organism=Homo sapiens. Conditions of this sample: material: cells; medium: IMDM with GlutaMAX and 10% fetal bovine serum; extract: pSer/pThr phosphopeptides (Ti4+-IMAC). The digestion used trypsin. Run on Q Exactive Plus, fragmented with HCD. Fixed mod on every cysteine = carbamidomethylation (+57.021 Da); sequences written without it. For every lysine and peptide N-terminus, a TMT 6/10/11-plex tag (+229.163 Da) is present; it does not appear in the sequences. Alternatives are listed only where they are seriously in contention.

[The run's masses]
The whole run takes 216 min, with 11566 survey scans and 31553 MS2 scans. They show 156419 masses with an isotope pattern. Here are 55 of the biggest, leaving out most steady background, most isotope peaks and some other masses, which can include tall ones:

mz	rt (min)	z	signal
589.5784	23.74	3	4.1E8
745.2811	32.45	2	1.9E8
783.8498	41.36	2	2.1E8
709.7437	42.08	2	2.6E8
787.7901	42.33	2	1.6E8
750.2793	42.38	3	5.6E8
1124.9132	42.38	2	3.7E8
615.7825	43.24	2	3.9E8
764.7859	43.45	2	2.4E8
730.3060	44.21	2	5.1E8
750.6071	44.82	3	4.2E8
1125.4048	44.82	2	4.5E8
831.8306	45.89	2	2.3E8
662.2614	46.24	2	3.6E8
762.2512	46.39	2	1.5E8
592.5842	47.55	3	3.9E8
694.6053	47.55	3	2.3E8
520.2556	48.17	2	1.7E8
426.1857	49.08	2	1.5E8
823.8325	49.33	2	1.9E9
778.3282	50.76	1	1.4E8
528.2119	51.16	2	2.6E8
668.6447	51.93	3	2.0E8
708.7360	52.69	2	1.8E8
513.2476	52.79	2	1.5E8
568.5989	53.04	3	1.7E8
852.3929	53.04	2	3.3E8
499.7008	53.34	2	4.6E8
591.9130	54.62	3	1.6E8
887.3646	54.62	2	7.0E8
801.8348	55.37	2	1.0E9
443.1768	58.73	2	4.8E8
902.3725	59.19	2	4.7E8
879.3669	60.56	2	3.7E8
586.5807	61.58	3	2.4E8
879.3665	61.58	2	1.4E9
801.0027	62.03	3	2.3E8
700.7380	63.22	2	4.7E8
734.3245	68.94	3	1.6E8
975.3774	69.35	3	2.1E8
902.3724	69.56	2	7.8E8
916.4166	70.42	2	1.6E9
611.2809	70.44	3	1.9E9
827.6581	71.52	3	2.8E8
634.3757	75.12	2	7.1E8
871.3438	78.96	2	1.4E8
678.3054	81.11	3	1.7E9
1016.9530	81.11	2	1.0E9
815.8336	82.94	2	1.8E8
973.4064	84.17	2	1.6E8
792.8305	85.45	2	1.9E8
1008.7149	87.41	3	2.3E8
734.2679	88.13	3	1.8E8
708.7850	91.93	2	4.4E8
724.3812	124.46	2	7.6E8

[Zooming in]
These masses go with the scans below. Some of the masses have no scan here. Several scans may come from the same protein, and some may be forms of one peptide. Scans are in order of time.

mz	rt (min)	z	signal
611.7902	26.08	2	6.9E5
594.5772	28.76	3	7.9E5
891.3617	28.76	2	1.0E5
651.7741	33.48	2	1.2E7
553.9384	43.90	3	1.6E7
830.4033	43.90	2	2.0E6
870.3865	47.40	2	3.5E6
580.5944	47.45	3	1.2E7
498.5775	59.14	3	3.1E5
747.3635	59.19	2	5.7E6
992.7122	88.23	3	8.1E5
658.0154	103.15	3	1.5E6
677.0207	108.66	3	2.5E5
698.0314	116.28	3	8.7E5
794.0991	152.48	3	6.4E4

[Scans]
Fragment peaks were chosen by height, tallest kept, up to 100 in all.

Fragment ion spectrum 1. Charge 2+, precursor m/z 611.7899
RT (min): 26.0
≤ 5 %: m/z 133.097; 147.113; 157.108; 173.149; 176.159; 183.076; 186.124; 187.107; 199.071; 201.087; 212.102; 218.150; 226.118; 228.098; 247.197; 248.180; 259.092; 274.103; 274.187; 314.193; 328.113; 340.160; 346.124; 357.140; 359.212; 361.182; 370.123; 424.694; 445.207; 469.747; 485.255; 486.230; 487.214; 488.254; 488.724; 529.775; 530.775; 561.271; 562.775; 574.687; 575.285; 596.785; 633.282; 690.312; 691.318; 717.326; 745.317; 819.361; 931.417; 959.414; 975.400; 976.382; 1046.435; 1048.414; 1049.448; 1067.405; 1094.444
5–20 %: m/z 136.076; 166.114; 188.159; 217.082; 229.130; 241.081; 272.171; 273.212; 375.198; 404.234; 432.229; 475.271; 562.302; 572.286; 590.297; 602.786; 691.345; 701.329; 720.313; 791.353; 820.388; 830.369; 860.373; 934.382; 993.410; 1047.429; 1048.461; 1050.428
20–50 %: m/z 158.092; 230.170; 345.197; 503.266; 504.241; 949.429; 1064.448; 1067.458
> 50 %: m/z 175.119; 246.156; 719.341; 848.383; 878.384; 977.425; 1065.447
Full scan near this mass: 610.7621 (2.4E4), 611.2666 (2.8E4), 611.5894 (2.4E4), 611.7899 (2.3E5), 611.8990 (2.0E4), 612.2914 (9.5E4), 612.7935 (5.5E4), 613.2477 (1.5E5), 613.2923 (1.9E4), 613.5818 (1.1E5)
Matched peaks: 175.12 (y1 +R) | 246.16 (y2 +A) | 375.20 (y3 +E) | 504.24 (y4 +E) | 633.28 (y5 +E) | 720.31 (y6 +S) | 791.35 (y7 +A) | 878.38 (y8 +S) | 345.20 (b1 +D) | 432.23 (b2 +S) | 503.27 (b3 +A) | 590.30 (b4 +S) | 719.34 (b5 +E) | 848.38 (b6 +E) | 977.43 (b7 +E) | 1048.46 (b8 +A) | 157.11 (y1-H2O) | 158.09 (y1-NH3) | 229.13 (y2-NH3) | 486.23 (y4-H2O) | 487.21 (y4-NH3) | 860.37 (y8-H2O) | 485.26 (b3-H2O) | 572.29 (b4-H2O) | 701.33 (b5-H2O) | 830.37 (b6-H2O) | 959.41 (b7-H2O) | 404.23 (a2) | 475.27 (a3) | 562.30 (a4) | 691.35 (a5) | 820.39 (a6) | 949.43 (a7) | 602.79 (p-H2O 2+) | 183.08 (int EA-H2O) | 199.07 (int SE-H2O) | 201.09 (int EA) | 217.08 (int SE) | 241.08 (int EE-H2O) | 259.09 (int EE) | 328.11 (int SEE-H2O) | 346.12 (int SEE) | 230.17 (intact tag)
Leading candidate: DSASEEEAR 99%

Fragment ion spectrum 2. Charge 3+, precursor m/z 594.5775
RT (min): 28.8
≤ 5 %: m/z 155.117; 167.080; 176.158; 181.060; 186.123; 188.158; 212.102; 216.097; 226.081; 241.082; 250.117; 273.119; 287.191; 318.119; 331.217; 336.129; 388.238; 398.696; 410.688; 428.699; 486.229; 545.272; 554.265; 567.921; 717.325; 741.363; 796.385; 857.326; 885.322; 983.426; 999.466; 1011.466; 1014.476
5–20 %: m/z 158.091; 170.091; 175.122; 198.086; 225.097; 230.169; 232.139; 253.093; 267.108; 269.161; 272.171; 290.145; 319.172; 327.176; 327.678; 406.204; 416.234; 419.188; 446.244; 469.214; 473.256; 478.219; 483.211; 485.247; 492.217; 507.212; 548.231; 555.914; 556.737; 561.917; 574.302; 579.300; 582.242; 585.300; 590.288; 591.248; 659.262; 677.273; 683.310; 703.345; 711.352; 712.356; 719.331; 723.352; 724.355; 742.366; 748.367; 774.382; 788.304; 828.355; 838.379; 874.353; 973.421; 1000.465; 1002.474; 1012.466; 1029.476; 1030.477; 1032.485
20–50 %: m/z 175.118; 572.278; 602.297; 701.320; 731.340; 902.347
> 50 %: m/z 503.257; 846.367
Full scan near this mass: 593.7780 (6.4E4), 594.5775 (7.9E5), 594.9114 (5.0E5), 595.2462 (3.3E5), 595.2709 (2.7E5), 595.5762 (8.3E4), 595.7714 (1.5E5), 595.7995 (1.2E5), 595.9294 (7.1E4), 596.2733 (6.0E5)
Matched peaks: 175.12 (y1 +R) | 232.14 (y2 +G) | 319.17 (y3 +S) | 406.20 (y4 +S) | 503.26 (y5 +P) | 287.19 (b1 +G) | 416.23 (b2 +E) | 473.26 (b3 +G) | 602.30 (b4 +E) | 731.34 (b5 +E) | 846.37 (b6 +D) | 983.43 (b7 +H) | 492.22 (b7 2+) | 556.74 (b8 2+ +E) | 158.09 (y1-NH3) | 485.25 (y5-H2O) | 486.23 (y5-NH3) | 572.28 (y6-H3PO4) | 701.32 (y7-H3PO4) | 838.38 (y8-H3PO4) | 828.36 (b6-H2O) | 483.21 (b7-H2O 2+) | 591.25 (b9-H3PO4 2+) | 388.24 (a2) | 574.30 (a4) | 703.35 (a5) | 561.92 (p-H3PO4 3+) | 225.10 (int DH-CO) | 253.09 (int DH) | 267.11 (int HE) | 230.17 (intact tag)
Leading candidate: GEGEEDHES[Phospho]PSSGR 99%

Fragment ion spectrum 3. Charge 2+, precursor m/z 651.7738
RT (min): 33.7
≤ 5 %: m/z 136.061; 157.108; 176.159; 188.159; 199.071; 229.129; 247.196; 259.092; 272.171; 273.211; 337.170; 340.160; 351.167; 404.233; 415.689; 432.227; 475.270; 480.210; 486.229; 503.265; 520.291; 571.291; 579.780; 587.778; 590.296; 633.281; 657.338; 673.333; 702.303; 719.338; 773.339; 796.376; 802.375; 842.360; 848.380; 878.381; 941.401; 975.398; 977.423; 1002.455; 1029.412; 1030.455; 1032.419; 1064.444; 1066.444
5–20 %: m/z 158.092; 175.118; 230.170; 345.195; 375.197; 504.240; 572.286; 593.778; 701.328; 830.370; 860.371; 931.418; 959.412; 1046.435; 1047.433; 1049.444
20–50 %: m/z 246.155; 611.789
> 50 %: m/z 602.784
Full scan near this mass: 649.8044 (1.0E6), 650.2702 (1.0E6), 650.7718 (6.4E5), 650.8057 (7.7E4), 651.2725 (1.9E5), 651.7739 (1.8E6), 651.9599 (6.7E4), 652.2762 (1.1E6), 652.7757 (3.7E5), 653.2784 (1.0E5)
Against scan 1, this peptide measures about 79.97 Da heavier. Shared peaks include that scan's b1, b2, b3, y1, y2, y3, y4 and y5.
Matched peaks: 175.12 (y1 +R) | 246.16 (y2 +A) | 375.20 (y3 +E) | 504.24 (y4 +E) | 633.28 (y5 +E) | 345.20 (b1 +D) | 432.23 (b2 +S) | 503.27 (b3 +A) | 157.11 (y1-H2O) | 158.09 (y1-NH3) | 229.13 (y2-NH3) | 486.23 (y4-H2O) | 702.30 (y6-H3PO4) | 773.34 (y7-H3PO4) | 860.37 (y8-H3PO4) | 572.29 (b4-H3PO4) | 701.33 (b5-H3PO4) | 830.37 (b6-H3PO4) | 959.41 (b7-H3PO4) | 1030.46 (b8-H3PO4) | 404.23 (a2) | 475.27 (a3) | 602.78 (p-H3PO4 2+) | 259.09 (int EE) | 230.17 (intact tag)
Leading candidate: DSAS[Phospho]EEEAR 99%

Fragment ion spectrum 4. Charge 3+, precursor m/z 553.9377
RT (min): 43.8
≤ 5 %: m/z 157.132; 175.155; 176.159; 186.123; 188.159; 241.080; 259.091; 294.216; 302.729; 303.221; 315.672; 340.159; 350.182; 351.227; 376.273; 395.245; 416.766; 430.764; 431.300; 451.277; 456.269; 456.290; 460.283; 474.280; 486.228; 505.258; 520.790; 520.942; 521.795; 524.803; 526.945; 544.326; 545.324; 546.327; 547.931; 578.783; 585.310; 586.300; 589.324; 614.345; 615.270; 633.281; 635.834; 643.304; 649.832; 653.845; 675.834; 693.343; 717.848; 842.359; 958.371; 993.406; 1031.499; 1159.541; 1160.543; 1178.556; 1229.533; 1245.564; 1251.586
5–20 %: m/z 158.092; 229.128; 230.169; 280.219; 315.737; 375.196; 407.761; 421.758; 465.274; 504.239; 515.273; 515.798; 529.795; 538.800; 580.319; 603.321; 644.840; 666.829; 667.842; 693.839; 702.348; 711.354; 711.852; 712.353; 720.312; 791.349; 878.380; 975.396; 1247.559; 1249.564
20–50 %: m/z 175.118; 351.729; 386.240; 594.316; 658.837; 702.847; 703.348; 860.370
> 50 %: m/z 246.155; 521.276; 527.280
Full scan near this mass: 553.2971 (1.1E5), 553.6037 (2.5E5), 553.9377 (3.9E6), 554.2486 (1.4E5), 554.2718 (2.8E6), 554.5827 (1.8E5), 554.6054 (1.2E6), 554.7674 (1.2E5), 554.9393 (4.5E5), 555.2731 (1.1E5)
Relative to scan 3, this peptide measures about 357.26 Da heavier. Recurring here: that scan's y1, y2, y3, y4 and y5.
Matched peaks: 175.12 (y1 +R) | 246.16 (y2 +A) | 375.20 (y3 +E) | 504.24 (y4 +E) | 633.28 (y5 +E) | 720.31 (y6 +S) | 791.35 (y7 +A) | 294.22 (b1 2+ +K) | 351.73 (b2 2+ +D) | 578.78 (b6 2+) | 643.30 (b7 2+ +E) | 158.09 (y1-NH3) | 229.13 (y2-NH3) | 486.23 (y4-H2O) | 615.27 (y5-H2O) | 860.37 (y8-H3PO4) | 975.40 (y9-H3PO4) | 386.24 (b3-H3PO4 2+) | 421.76 (b4-H3PO4 2+) | 465.27 (b5-H3PO4 2+) | 505.26 (b5-H2O 2+) | 529.80 (b6-H3PO4 2+) | 594.32 (b7-H3PO4 2+) | 658.84 (b8-H3PO4 2+) | 521.28 (p-H3PO4 3+) | 547.93 (p-H2O 3+) | 241.08 (int EE-H2O) | 259.09 (int EE) | 230.17 (intact tag)
Leading candidate: KDS[Phospho]ASEEEAR 99%

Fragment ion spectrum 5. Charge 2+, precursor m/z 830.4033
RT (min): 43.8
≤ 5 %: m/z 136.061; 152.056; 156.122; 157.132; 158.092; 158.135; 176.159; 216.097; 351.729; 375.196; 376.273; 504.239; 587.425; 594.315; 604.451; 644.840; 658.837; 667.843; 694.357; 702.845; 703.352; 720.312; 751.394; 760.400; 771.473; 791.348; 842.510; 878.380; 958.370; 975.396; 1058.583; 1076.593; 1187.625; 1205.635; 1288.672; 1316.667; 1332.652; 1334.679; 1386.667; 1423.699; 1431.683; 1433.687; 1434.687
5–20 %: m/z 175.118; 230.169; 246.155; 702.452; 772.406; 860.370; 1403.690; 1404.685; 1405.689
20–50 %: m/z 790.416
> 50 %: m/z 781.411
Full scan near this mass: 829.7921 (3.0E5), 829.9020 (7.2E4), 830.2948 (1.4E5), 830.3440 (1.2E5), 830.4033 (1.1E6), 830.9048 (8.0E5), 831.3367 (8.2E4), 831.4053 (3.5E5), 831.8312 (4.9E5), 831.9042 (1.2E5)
Same neutral mass as scan 4, at another charge and at about the same time. Recurring here: scan 4's y1, y2, y3, y4, y6 and y7.
Matched peaks: 175.12 (y1 +R) | 246.16 (y2 +A) | 375.20 (y3 +E) | 504.24 (y4 +E) | 720.31 (y6 +SE) | 791.35 (y7 +A) | 587.43 (b1 +K) | 702.45 (b2 +D) | 158.09 (y1-NH3) | 860.37 (y8-H3PO4) | 975.40 (y9-H3PO4) | 771.47 (b3-H3PO4) | 842.51 (b4-H3PO4) | 1058.58 (b6-H3PO4) | 1187.63 (b7-H3PO4) | 594.32 (b7-H3PO4 2+) | 1316.67 (b8-H3PO4) | 658.84 (b8-H3PO4 2+) | 694.36 (b9-H3PO4 2+) | 781.41 (p-H3PO4 2+) | 230.17 (intact tag)
Leading candidate: KDS[Phospho]ASEEEAR 99%

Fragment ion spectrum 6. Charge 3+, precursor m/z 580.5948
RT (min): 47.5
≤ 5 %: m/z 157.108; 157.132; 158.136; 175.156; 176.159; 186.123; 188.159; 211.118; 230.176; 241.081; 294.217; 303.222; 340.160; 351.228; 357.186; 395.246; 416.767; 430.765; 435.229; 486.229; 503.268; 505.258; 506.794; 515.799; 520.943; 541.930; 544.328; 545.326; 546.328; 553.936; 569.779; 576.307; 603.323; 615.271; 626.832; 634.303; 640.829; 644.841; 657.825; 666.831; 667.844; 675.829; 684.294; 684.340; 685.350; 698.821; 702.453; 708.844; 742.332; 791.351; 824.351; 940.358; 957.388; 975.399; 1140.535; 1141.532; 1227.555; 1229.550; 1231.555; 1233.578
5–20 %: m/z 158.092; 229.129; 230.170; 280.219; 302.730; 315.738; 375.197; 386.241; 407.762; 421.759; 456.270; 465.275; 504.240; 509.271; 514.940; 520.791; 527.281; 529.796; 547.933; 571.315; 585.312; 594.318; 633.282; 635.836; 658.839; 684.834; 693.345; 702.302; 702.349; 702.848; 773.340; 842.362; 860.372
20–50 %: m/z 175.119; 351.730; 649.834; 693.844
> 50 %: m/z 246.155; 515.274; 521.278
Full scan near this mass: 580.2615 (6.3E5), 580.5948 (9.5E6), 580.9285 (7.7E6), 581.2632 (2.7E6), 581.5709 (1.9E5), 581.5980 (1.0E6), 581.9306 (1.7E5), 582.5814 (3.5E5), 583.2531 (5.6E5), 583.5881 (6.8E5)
Relative to scan 5, this peptide measures about 79.97 Da heavier. Shared peaks include that scan's b2, y1, y2, y3 and y4.
Matched peaks: 175.12 (y1 +R) | 246.16 (y2 +A) | 375.20 (y3 +E) | 504.24 (y4 +E) | 633.28 (y5 +E) | 294.22 (b1 2+ +K) | 702.45 (b2 +D) | 351.73 (b2 2+) | 435.23 (b3 2+ +S[Phospho]) | 157.11 (y1-H2O) | 158.09 (y1-NH3) | 229.13 (y2-NH3) | 357.19 (y3-H2O) | 486.23 (y4-H2O) | 615.27 (y5-H2O) | 702.30 (y6-H3PO4) | 773.34 (y7-H3PO4) | 386.24 (b3-H3PO4 2+) | 421.76 (b4-H3PO4 2+) | 505.26 (b5-H3PO4 2+) | 569.78 (b6-H3PO4 2+) | 634.30 (b7-H3PO4 2+) | 698.82 (b8-H3PO4 2+) | 547.93 (p-H3PO4 3+) | 230.17 (intact tag)
Leading candidate: KDS[Phospho]AS[Phospho]EEEAR 99%

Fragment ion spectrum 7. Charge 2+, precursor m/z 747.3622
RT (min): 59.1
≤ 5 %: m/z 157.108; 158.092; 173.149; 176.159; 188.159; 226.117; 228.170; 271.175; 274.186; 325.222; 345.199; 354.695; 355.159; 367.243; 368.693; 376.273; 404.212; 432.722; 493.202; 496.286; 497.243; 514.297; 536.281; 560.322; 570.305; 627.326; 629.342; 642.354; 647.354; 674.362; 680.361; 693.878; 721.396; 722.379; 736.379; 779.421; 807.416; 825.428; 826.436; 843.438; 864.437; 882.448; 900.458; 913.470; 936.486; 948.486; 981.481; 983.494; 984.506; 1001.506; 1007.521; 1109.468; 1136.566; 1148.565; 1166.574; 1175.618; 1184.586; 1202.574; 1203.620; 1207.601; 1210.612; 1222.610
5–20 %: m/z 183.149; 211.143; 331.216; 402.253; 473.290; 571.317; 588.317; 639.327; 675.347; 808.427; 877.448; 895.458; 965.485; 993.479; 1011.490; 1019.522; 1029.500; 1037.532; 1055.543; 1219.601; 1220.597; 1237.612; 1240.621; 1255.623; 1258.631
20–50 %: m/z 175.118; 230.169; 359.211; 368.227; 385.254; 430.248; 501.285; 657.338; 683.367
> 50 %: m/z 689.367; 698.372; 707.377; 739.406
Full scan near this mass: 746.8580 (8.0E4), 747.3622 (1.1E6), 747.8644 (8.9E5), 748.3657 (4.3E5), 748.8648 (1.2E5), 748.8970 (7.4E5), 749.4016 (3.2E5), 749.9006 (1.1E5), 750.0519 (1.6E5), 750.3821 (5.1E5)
Matched peaks: 175.12 (y1 +R) | 385.25 (y3 +PL) | 514.30 (y4 +E) | 571.32 (y5 +G) | 642.35 (y6 +A) | 739.41 (y7 +P) | 359.21 (b1 +E) | 430.25 (b2 +A) | 501.29 (b3 +A) | 588.32 (b4 +S) | 1109.47 (b9) | 157.11 (y1-H2O) | 158.09 (y1-NH3) | 271.18 (y2-NH3) | 367.24 (y3-H2O) | 368.23 (y3-NH3) | 496.29 (y4-H2O) | 721.40 (y7-H2O) | 722.38 (y7-NH3) | 808.43 (y8-H3PO4) | 895.46 (y9-H3PO4) | 1037.53 (y11-H3PO4) | 570.31 (b4-H2O) | 657.34 (b5-H3PO4) | 825.43 (b7-H3PO4) | 882.45 (b8-H3PO4) | 1011.49 (b9-H3PO4) | 331.22 (a1) | 402.25 (a2) | 473.29 (a3) | 560.32 (a4) | 698.37 (p-H3PO4 2+) | 183.15 (int PL-CO) | 211.14 (int PL) | 226.12 (int PAG) | 355.16 (int PAGE) | 230.17 (intact tag) | 826.44 (b7-H3PO4 isotope)
Leading candidate: EAASS[Phospho]PAGEPLR 95%

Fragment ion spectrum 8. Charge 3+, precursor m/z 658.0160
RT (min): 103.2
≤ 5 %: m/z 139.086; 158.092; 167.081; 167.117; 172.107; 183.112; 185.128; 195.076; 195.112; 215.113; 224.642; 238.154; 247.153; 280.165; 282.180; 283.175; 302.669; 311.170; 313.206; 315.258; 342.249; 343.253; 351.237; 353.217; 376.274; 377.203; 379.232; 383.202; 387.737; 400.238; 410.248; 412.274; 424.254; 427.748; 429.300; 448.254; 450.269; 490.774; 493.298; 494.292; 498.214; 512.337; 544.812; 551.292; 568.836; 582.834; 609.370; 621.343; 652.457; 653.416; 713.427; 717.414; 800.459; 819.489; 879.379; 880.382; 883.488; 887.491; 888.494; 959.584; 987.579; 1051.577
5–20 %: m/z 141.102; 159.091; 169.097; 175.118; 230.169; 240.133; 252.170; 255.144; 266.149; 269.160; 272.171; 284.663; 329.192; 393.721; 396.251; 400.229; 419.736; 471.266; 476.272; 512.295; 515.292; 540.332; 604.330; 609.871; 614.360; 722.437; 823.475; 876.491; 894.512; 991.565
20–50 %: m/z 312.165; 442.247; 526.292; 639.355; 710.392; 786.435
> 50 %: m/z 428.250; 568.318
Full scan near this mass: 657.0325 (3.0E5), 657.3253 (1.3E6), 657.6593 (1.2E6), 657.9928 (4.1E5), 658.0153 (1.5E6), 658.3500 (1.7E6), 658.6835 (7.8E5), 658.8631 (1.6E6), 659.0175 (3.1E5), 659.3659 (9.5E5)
Matched peaks: 175.12 (y1 +R) | 329.19 (y3 +PG) | 400.23 (y4 +A) | 471.27 (y5 +A) | 568.32 (y6 +P) | 284.66 (y6 2+) | 639.36 (y7 +A) | 710.39 (y8 +A) | 823.48 (y9 +L) | 894.51 (y10 +A) | 991.57 (y11 +P) | 544.81 (y12 2+ +P) | 377.20 (b1 +M[Oxidation]) | 476.27 (b2 +V) | 604.33 (b3 +Q) | 717.41 (b4 +L) | 158.09 (y1-NH3) | 215.11 (y2-NH3) | 312.17 (y3-NH3) | 383.20 (y4-NH3) | 551.29 (y6-NH3) | 412.27 (b2-CH4SO) | 540.33 (b3-CH4SO) | 653.42 (b4-CH4SO) | 786.44 (b5-H3PO4) | 883.49 (b6-H3PO4) | 1051.58 (b8-H3PO4) | 141.10 (int PA-CO) | 167.12 (int PP-CO) | 169.10 (int PA) | 185.13 (int AL) | 195.11 (int PP) | 240.13 (int AAP) | 266.15 (int PPA) | 282.18 (int PAL) | 311.17 (int AAPA) | 353.22 (int PALA) | 379.23 (int PPAL) | 424.25 (int PALAA) | 450.27 (int PPALA) | 230.17 (intact tag)
Leading candidate: M[Oxidation]VQLS[Phospho]PPALAAPAAPGR 99%

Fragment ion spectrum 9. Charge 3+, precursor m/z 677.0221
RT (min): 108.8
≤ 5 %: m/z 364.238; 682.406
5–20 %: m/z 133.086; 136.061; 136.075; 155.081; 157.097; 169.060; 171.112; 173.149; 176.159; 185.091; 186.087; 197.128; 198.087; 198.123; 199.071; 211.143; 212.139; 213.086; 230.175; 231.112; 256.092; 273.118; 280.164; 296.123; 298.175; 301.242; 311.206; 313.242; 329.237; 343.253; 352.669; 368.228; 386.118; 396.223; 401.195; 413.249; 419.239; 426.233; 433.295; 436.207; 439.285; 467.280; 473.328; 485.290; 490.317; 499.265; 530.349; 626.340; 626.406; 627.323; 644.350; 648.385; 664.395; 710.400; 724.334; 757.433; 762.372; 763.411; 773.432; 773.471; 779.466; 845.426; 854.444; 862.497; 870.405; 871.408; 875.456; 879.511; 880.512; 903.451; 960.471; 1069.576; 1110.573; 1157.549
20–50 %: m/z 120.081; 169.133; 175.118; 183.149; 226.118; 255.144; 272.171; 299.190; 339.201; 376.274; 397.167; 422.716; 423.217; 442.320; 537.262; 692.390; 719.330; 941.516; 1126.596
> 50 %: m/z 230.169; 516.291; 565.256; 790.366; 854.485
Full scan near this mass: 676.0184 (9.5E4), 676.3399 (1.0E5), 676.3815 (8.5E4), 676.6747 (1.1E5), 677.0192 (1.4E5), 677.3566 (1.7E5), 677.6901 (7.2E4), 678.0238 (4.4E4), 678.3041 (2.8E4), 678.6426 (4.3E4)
Matched peaks: 175.12 (y1 +R) | 272.17 (y2 +P) | 419.24 (y3 +F) | 516.29 (y4 +P) | 644.35 (y5 +Q) | 757.43 (y6 +L) | 854.49 (y7 +P) | 941.52 (y8 +S) | 1069.58 (y9 +Q) | 1126.60 (y10 +G) | 397.17 (b1 +S[Phospho]) | 565.26 (b3 +PA) | 719.33 (b5 +PG) | 790.37 (b6 +A) | 903.45 (b7 +L) | 960.47 (b8 +G) | 255.14 (y2-NH3) | 499.27 (y4-NH3) | 627.32 (y5-NH3) | 467.28 (b3-H3PO4) | 692.39 (b6-H3PO4) | 862.50 (b8-H3PO4) | 1157.55 (b10-H2O) | 537.26 (a3) | 762.37 (a6) | 875.46 (a7) | 155.08 (int PG) | 157.10 (int SP-CO) | 171.11 (int LG) | 183.15 (int PL-CO) | 185.09 (int SP) | 186.09 (int GQ) | 198.12 (int QP-CO) | 211.14 (int PL) | 226.12 (int QP) | 273.12 (int GQS) | 280.16 (int SPL-H2O) | 298.18 (int SPL) | 339.20 (int PLQ) | 396.22 (int PGALG) | 426.23 (int QSPL) | 120.08 (F immonium) | 230.17 (intact tag)
Leading candidate: S[Phospho]PAPGALGQSPLQPFPR 99%

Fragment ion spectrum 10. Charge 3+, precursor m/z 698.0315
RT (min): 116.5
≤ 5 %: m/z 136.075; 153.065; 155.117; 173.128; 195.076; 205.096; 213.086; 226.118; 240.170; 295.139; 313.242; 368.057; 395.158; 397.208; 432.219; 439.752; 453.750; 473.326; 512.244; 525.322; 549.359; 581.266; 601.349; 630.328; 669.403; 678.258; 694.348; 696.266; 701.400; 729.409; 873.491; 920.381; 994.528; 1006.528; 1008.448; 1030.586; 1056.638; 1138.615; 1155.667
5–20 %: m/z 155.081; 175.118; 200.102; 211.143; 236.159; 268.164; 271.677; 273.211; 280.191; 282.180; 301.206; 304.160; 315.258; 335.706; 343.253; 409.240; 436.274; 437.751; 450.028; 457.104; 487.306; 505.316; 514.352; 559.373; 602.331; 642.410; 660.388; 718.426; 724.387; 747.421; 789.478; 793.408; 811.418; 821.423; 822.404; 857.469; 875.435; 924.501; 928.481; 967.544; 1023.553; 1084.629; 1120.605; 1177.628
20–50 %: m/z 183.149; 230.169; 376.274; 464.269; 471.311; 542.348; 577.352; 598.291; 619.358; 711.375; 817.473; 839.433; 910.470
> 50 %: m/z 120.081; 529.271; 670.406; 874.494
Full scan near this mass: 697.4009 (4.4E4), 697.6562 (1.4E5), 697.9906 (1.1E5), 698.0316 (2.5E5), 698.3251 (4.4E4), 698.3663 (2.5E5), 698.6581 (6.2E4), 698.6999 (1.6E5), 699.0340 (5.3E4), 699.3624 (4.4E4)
Matched peaks: 175.12 (y1 +R) | 304.16 (y2 +E) | 432.22 (y3 +Q) | 529.27 (y4 +P) | 696.27 (y5 +S[Phospho]) | 1008.45 (y8 +AQL) | 343.25 (b1 +I) | 471.31 (b2 +Q) | 542.35 (b3 +A) | 670.41 (b4 +Q) | 817.47 (b5 +F) | 874.49 (b6 +G) | 1084.63 (b8 +PL) | 1155.67 (b9 +A) | 512.24 (y4-NH3) | 598.29 (y5-H3PO4) | 678.26 (y5-H2O) | 711.38 (y6-H3PO4) | 839.43 (y7-H3PO4) | 920.38 (y7-NH3) | 910.47 (y8-H3PO4) | 1023.55 (y9-H3PO4) | 1120.61 (y10-H3PO4) | 1177.63 (y11-H3PO4) | 525.32 (b3-NH3) | 857.47 (b6-NH3) | 315.26 (a1) | 514.35 (a3) | 642.41 (a4) | 789.48 (a5) | 1056.64 (a8) | 155.08 (int GP) | 183.15 (int PL-CO) | 200.10 (int QA) | 205.10 (int FG) | 211.14 (int PL) | 226.12 (int PQ) | 268.16 (int GPL) | 282.18 (int PLA) | 120.08 (F immonium) | 230.17 (intact tag)
Leading candidate: IQAQFGPLAQLS[Phospho]PQER 99%

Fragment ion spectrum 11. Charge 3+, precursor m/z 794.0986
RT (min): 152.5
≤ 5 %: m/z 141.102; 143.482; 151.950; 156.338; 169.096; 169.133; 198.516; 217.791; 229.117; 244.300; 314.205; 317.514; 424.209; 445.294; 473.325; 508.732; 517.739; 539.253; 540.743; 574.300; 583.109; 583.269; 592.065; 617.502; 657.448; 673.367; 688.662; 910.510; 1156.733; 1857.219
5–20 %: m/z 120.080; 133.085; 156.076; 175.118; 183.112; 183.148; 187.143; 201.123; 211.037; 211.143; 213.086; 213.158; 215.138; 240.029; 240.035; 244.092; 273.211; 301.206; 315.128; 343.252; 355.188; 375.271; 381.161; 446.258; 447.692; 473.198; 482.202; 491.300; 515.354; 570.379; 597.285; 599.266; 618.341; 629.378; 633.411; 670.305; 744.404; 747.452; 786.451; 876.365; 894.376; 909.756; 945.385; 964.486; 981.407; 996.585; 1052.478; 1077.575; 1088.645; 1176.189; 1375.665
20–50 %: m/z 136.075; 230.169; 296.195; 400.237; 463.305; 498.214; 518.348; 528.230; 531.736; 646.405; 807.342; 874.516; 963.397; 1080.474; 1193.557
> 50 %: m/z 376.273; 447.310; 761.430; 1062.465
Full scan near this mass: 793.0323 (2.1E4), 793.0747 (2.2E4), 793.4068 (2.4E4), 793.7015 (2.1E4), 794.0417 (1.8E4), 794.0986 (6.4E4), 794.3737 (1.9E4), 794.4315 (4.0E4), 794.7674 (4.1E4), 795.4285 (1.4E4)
Matched peaks: 376.27 (y1 +K) | 447.31 (y2 +A) | 518.35 (y3 +A) | 646.41 (y4 +Q) | 761.43 (y5 +D) | 874.52 (y6 +L) | 1088.65 (y8 +TL) | 498.21 (b2 +TS[Phospho]) | 807.34 (b5 +PPD) | 894.38 (b6 +S) | 981.41 (b7 +S) | 1080.47 (b8 +V) | 1193.56 (b9 +I) | 629.38 (y4-NH3) | 744.40 (y5-NH3) | 400.24 (b2-H3PO4) | 876.37 (b6-H2O) | 963.40 (b7-H2O) | 1062.47 (b8-H2O) | 1375.67 (b11-H2O) | 1052.48 (a8) | 183.11 (int VT-H2O) | 187.14 (int TL-CO) | 201.12 (int VT) | 213.09 (int PD) | 213.16 (int VI) | 215.14 (int TL) | 229.12 (int LD) | 244.09 (int DQ) | 296.20 (int IVT-H2O) | 314.21 (int IVT) | 315.13 (int DQA) | 583.27 (int PPDSSV) | 230.17 (intact tag)
Leading candidate: TS[Phospho]PPDSSVIVTLLDQAAK 90%; or T[Phospho]SPPDSSVIVTLLDQAAK 5%

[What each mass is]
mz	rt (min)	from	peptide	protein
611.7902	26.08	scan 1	DSASEEEAR	LYAR
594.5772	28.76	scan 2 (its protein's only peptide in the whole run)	GEGEEDHES[Phospho]PSSGR	RNF146 (rests on one peptide)
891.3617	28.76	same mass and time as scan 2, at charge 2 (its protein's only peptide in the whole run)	GEGEEDHES[Phospho]PSSGR	RNF146 (rests on one peptide)
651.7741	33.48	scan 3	DSAS[Phospho]EEEAR	LYAR
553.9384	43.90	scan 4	KDS[Phospho]ASEEEAR	LYAR
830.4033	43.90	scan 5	KDS[Phospho]ASEEEAR	LYAR
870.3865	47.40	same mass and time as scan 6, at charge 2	KDS[Phospho]AS[Phospho]EEEAR	LYAR
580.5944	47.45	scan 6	KDS[Phospho]AS[Phospho]EEEAR	LYAR
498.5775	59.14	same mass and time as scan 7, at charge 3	EAASS[Phospho]PAGEPLR	SIRT1
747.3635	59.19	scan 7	EAASS[Phospho]PAGEPLR	SIRT1
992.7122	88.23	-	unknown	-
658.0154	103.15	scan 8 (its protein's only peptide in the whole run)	M[Oxidation]VQLS[Phospho]PPALAAPAAPGR	TAL1 (rests on one peptide)
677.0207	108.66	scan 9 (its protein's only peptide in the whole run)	S[Phospho]PAPGALGQSPLQPFPR	ETV4 (rests on one peptide)
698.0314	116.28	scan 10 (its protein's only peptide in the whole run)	IQAQFGPLAQLS[Phospho]PQER	STAT5B (rests on one peptide)
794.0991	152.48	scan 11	TS[Phospho]PPDSSVIVTLLDQAAK (site uncertain)	SIRT1

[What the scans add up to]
- Scans 1, 3, 4, 5 and 6: 2 peptides of Cell growth-regulating nucleolar protein (LYAR, Q9NX58). These scans cover residues 256-265 of its 379 residues.
- Scans 7 and 11: 2 peptides of NAD-dependent protein deacetylase sirtuin-1 (SIRT1, Q96EB6). These scans cover residues 23-34 and 544-561 of its 747 residues.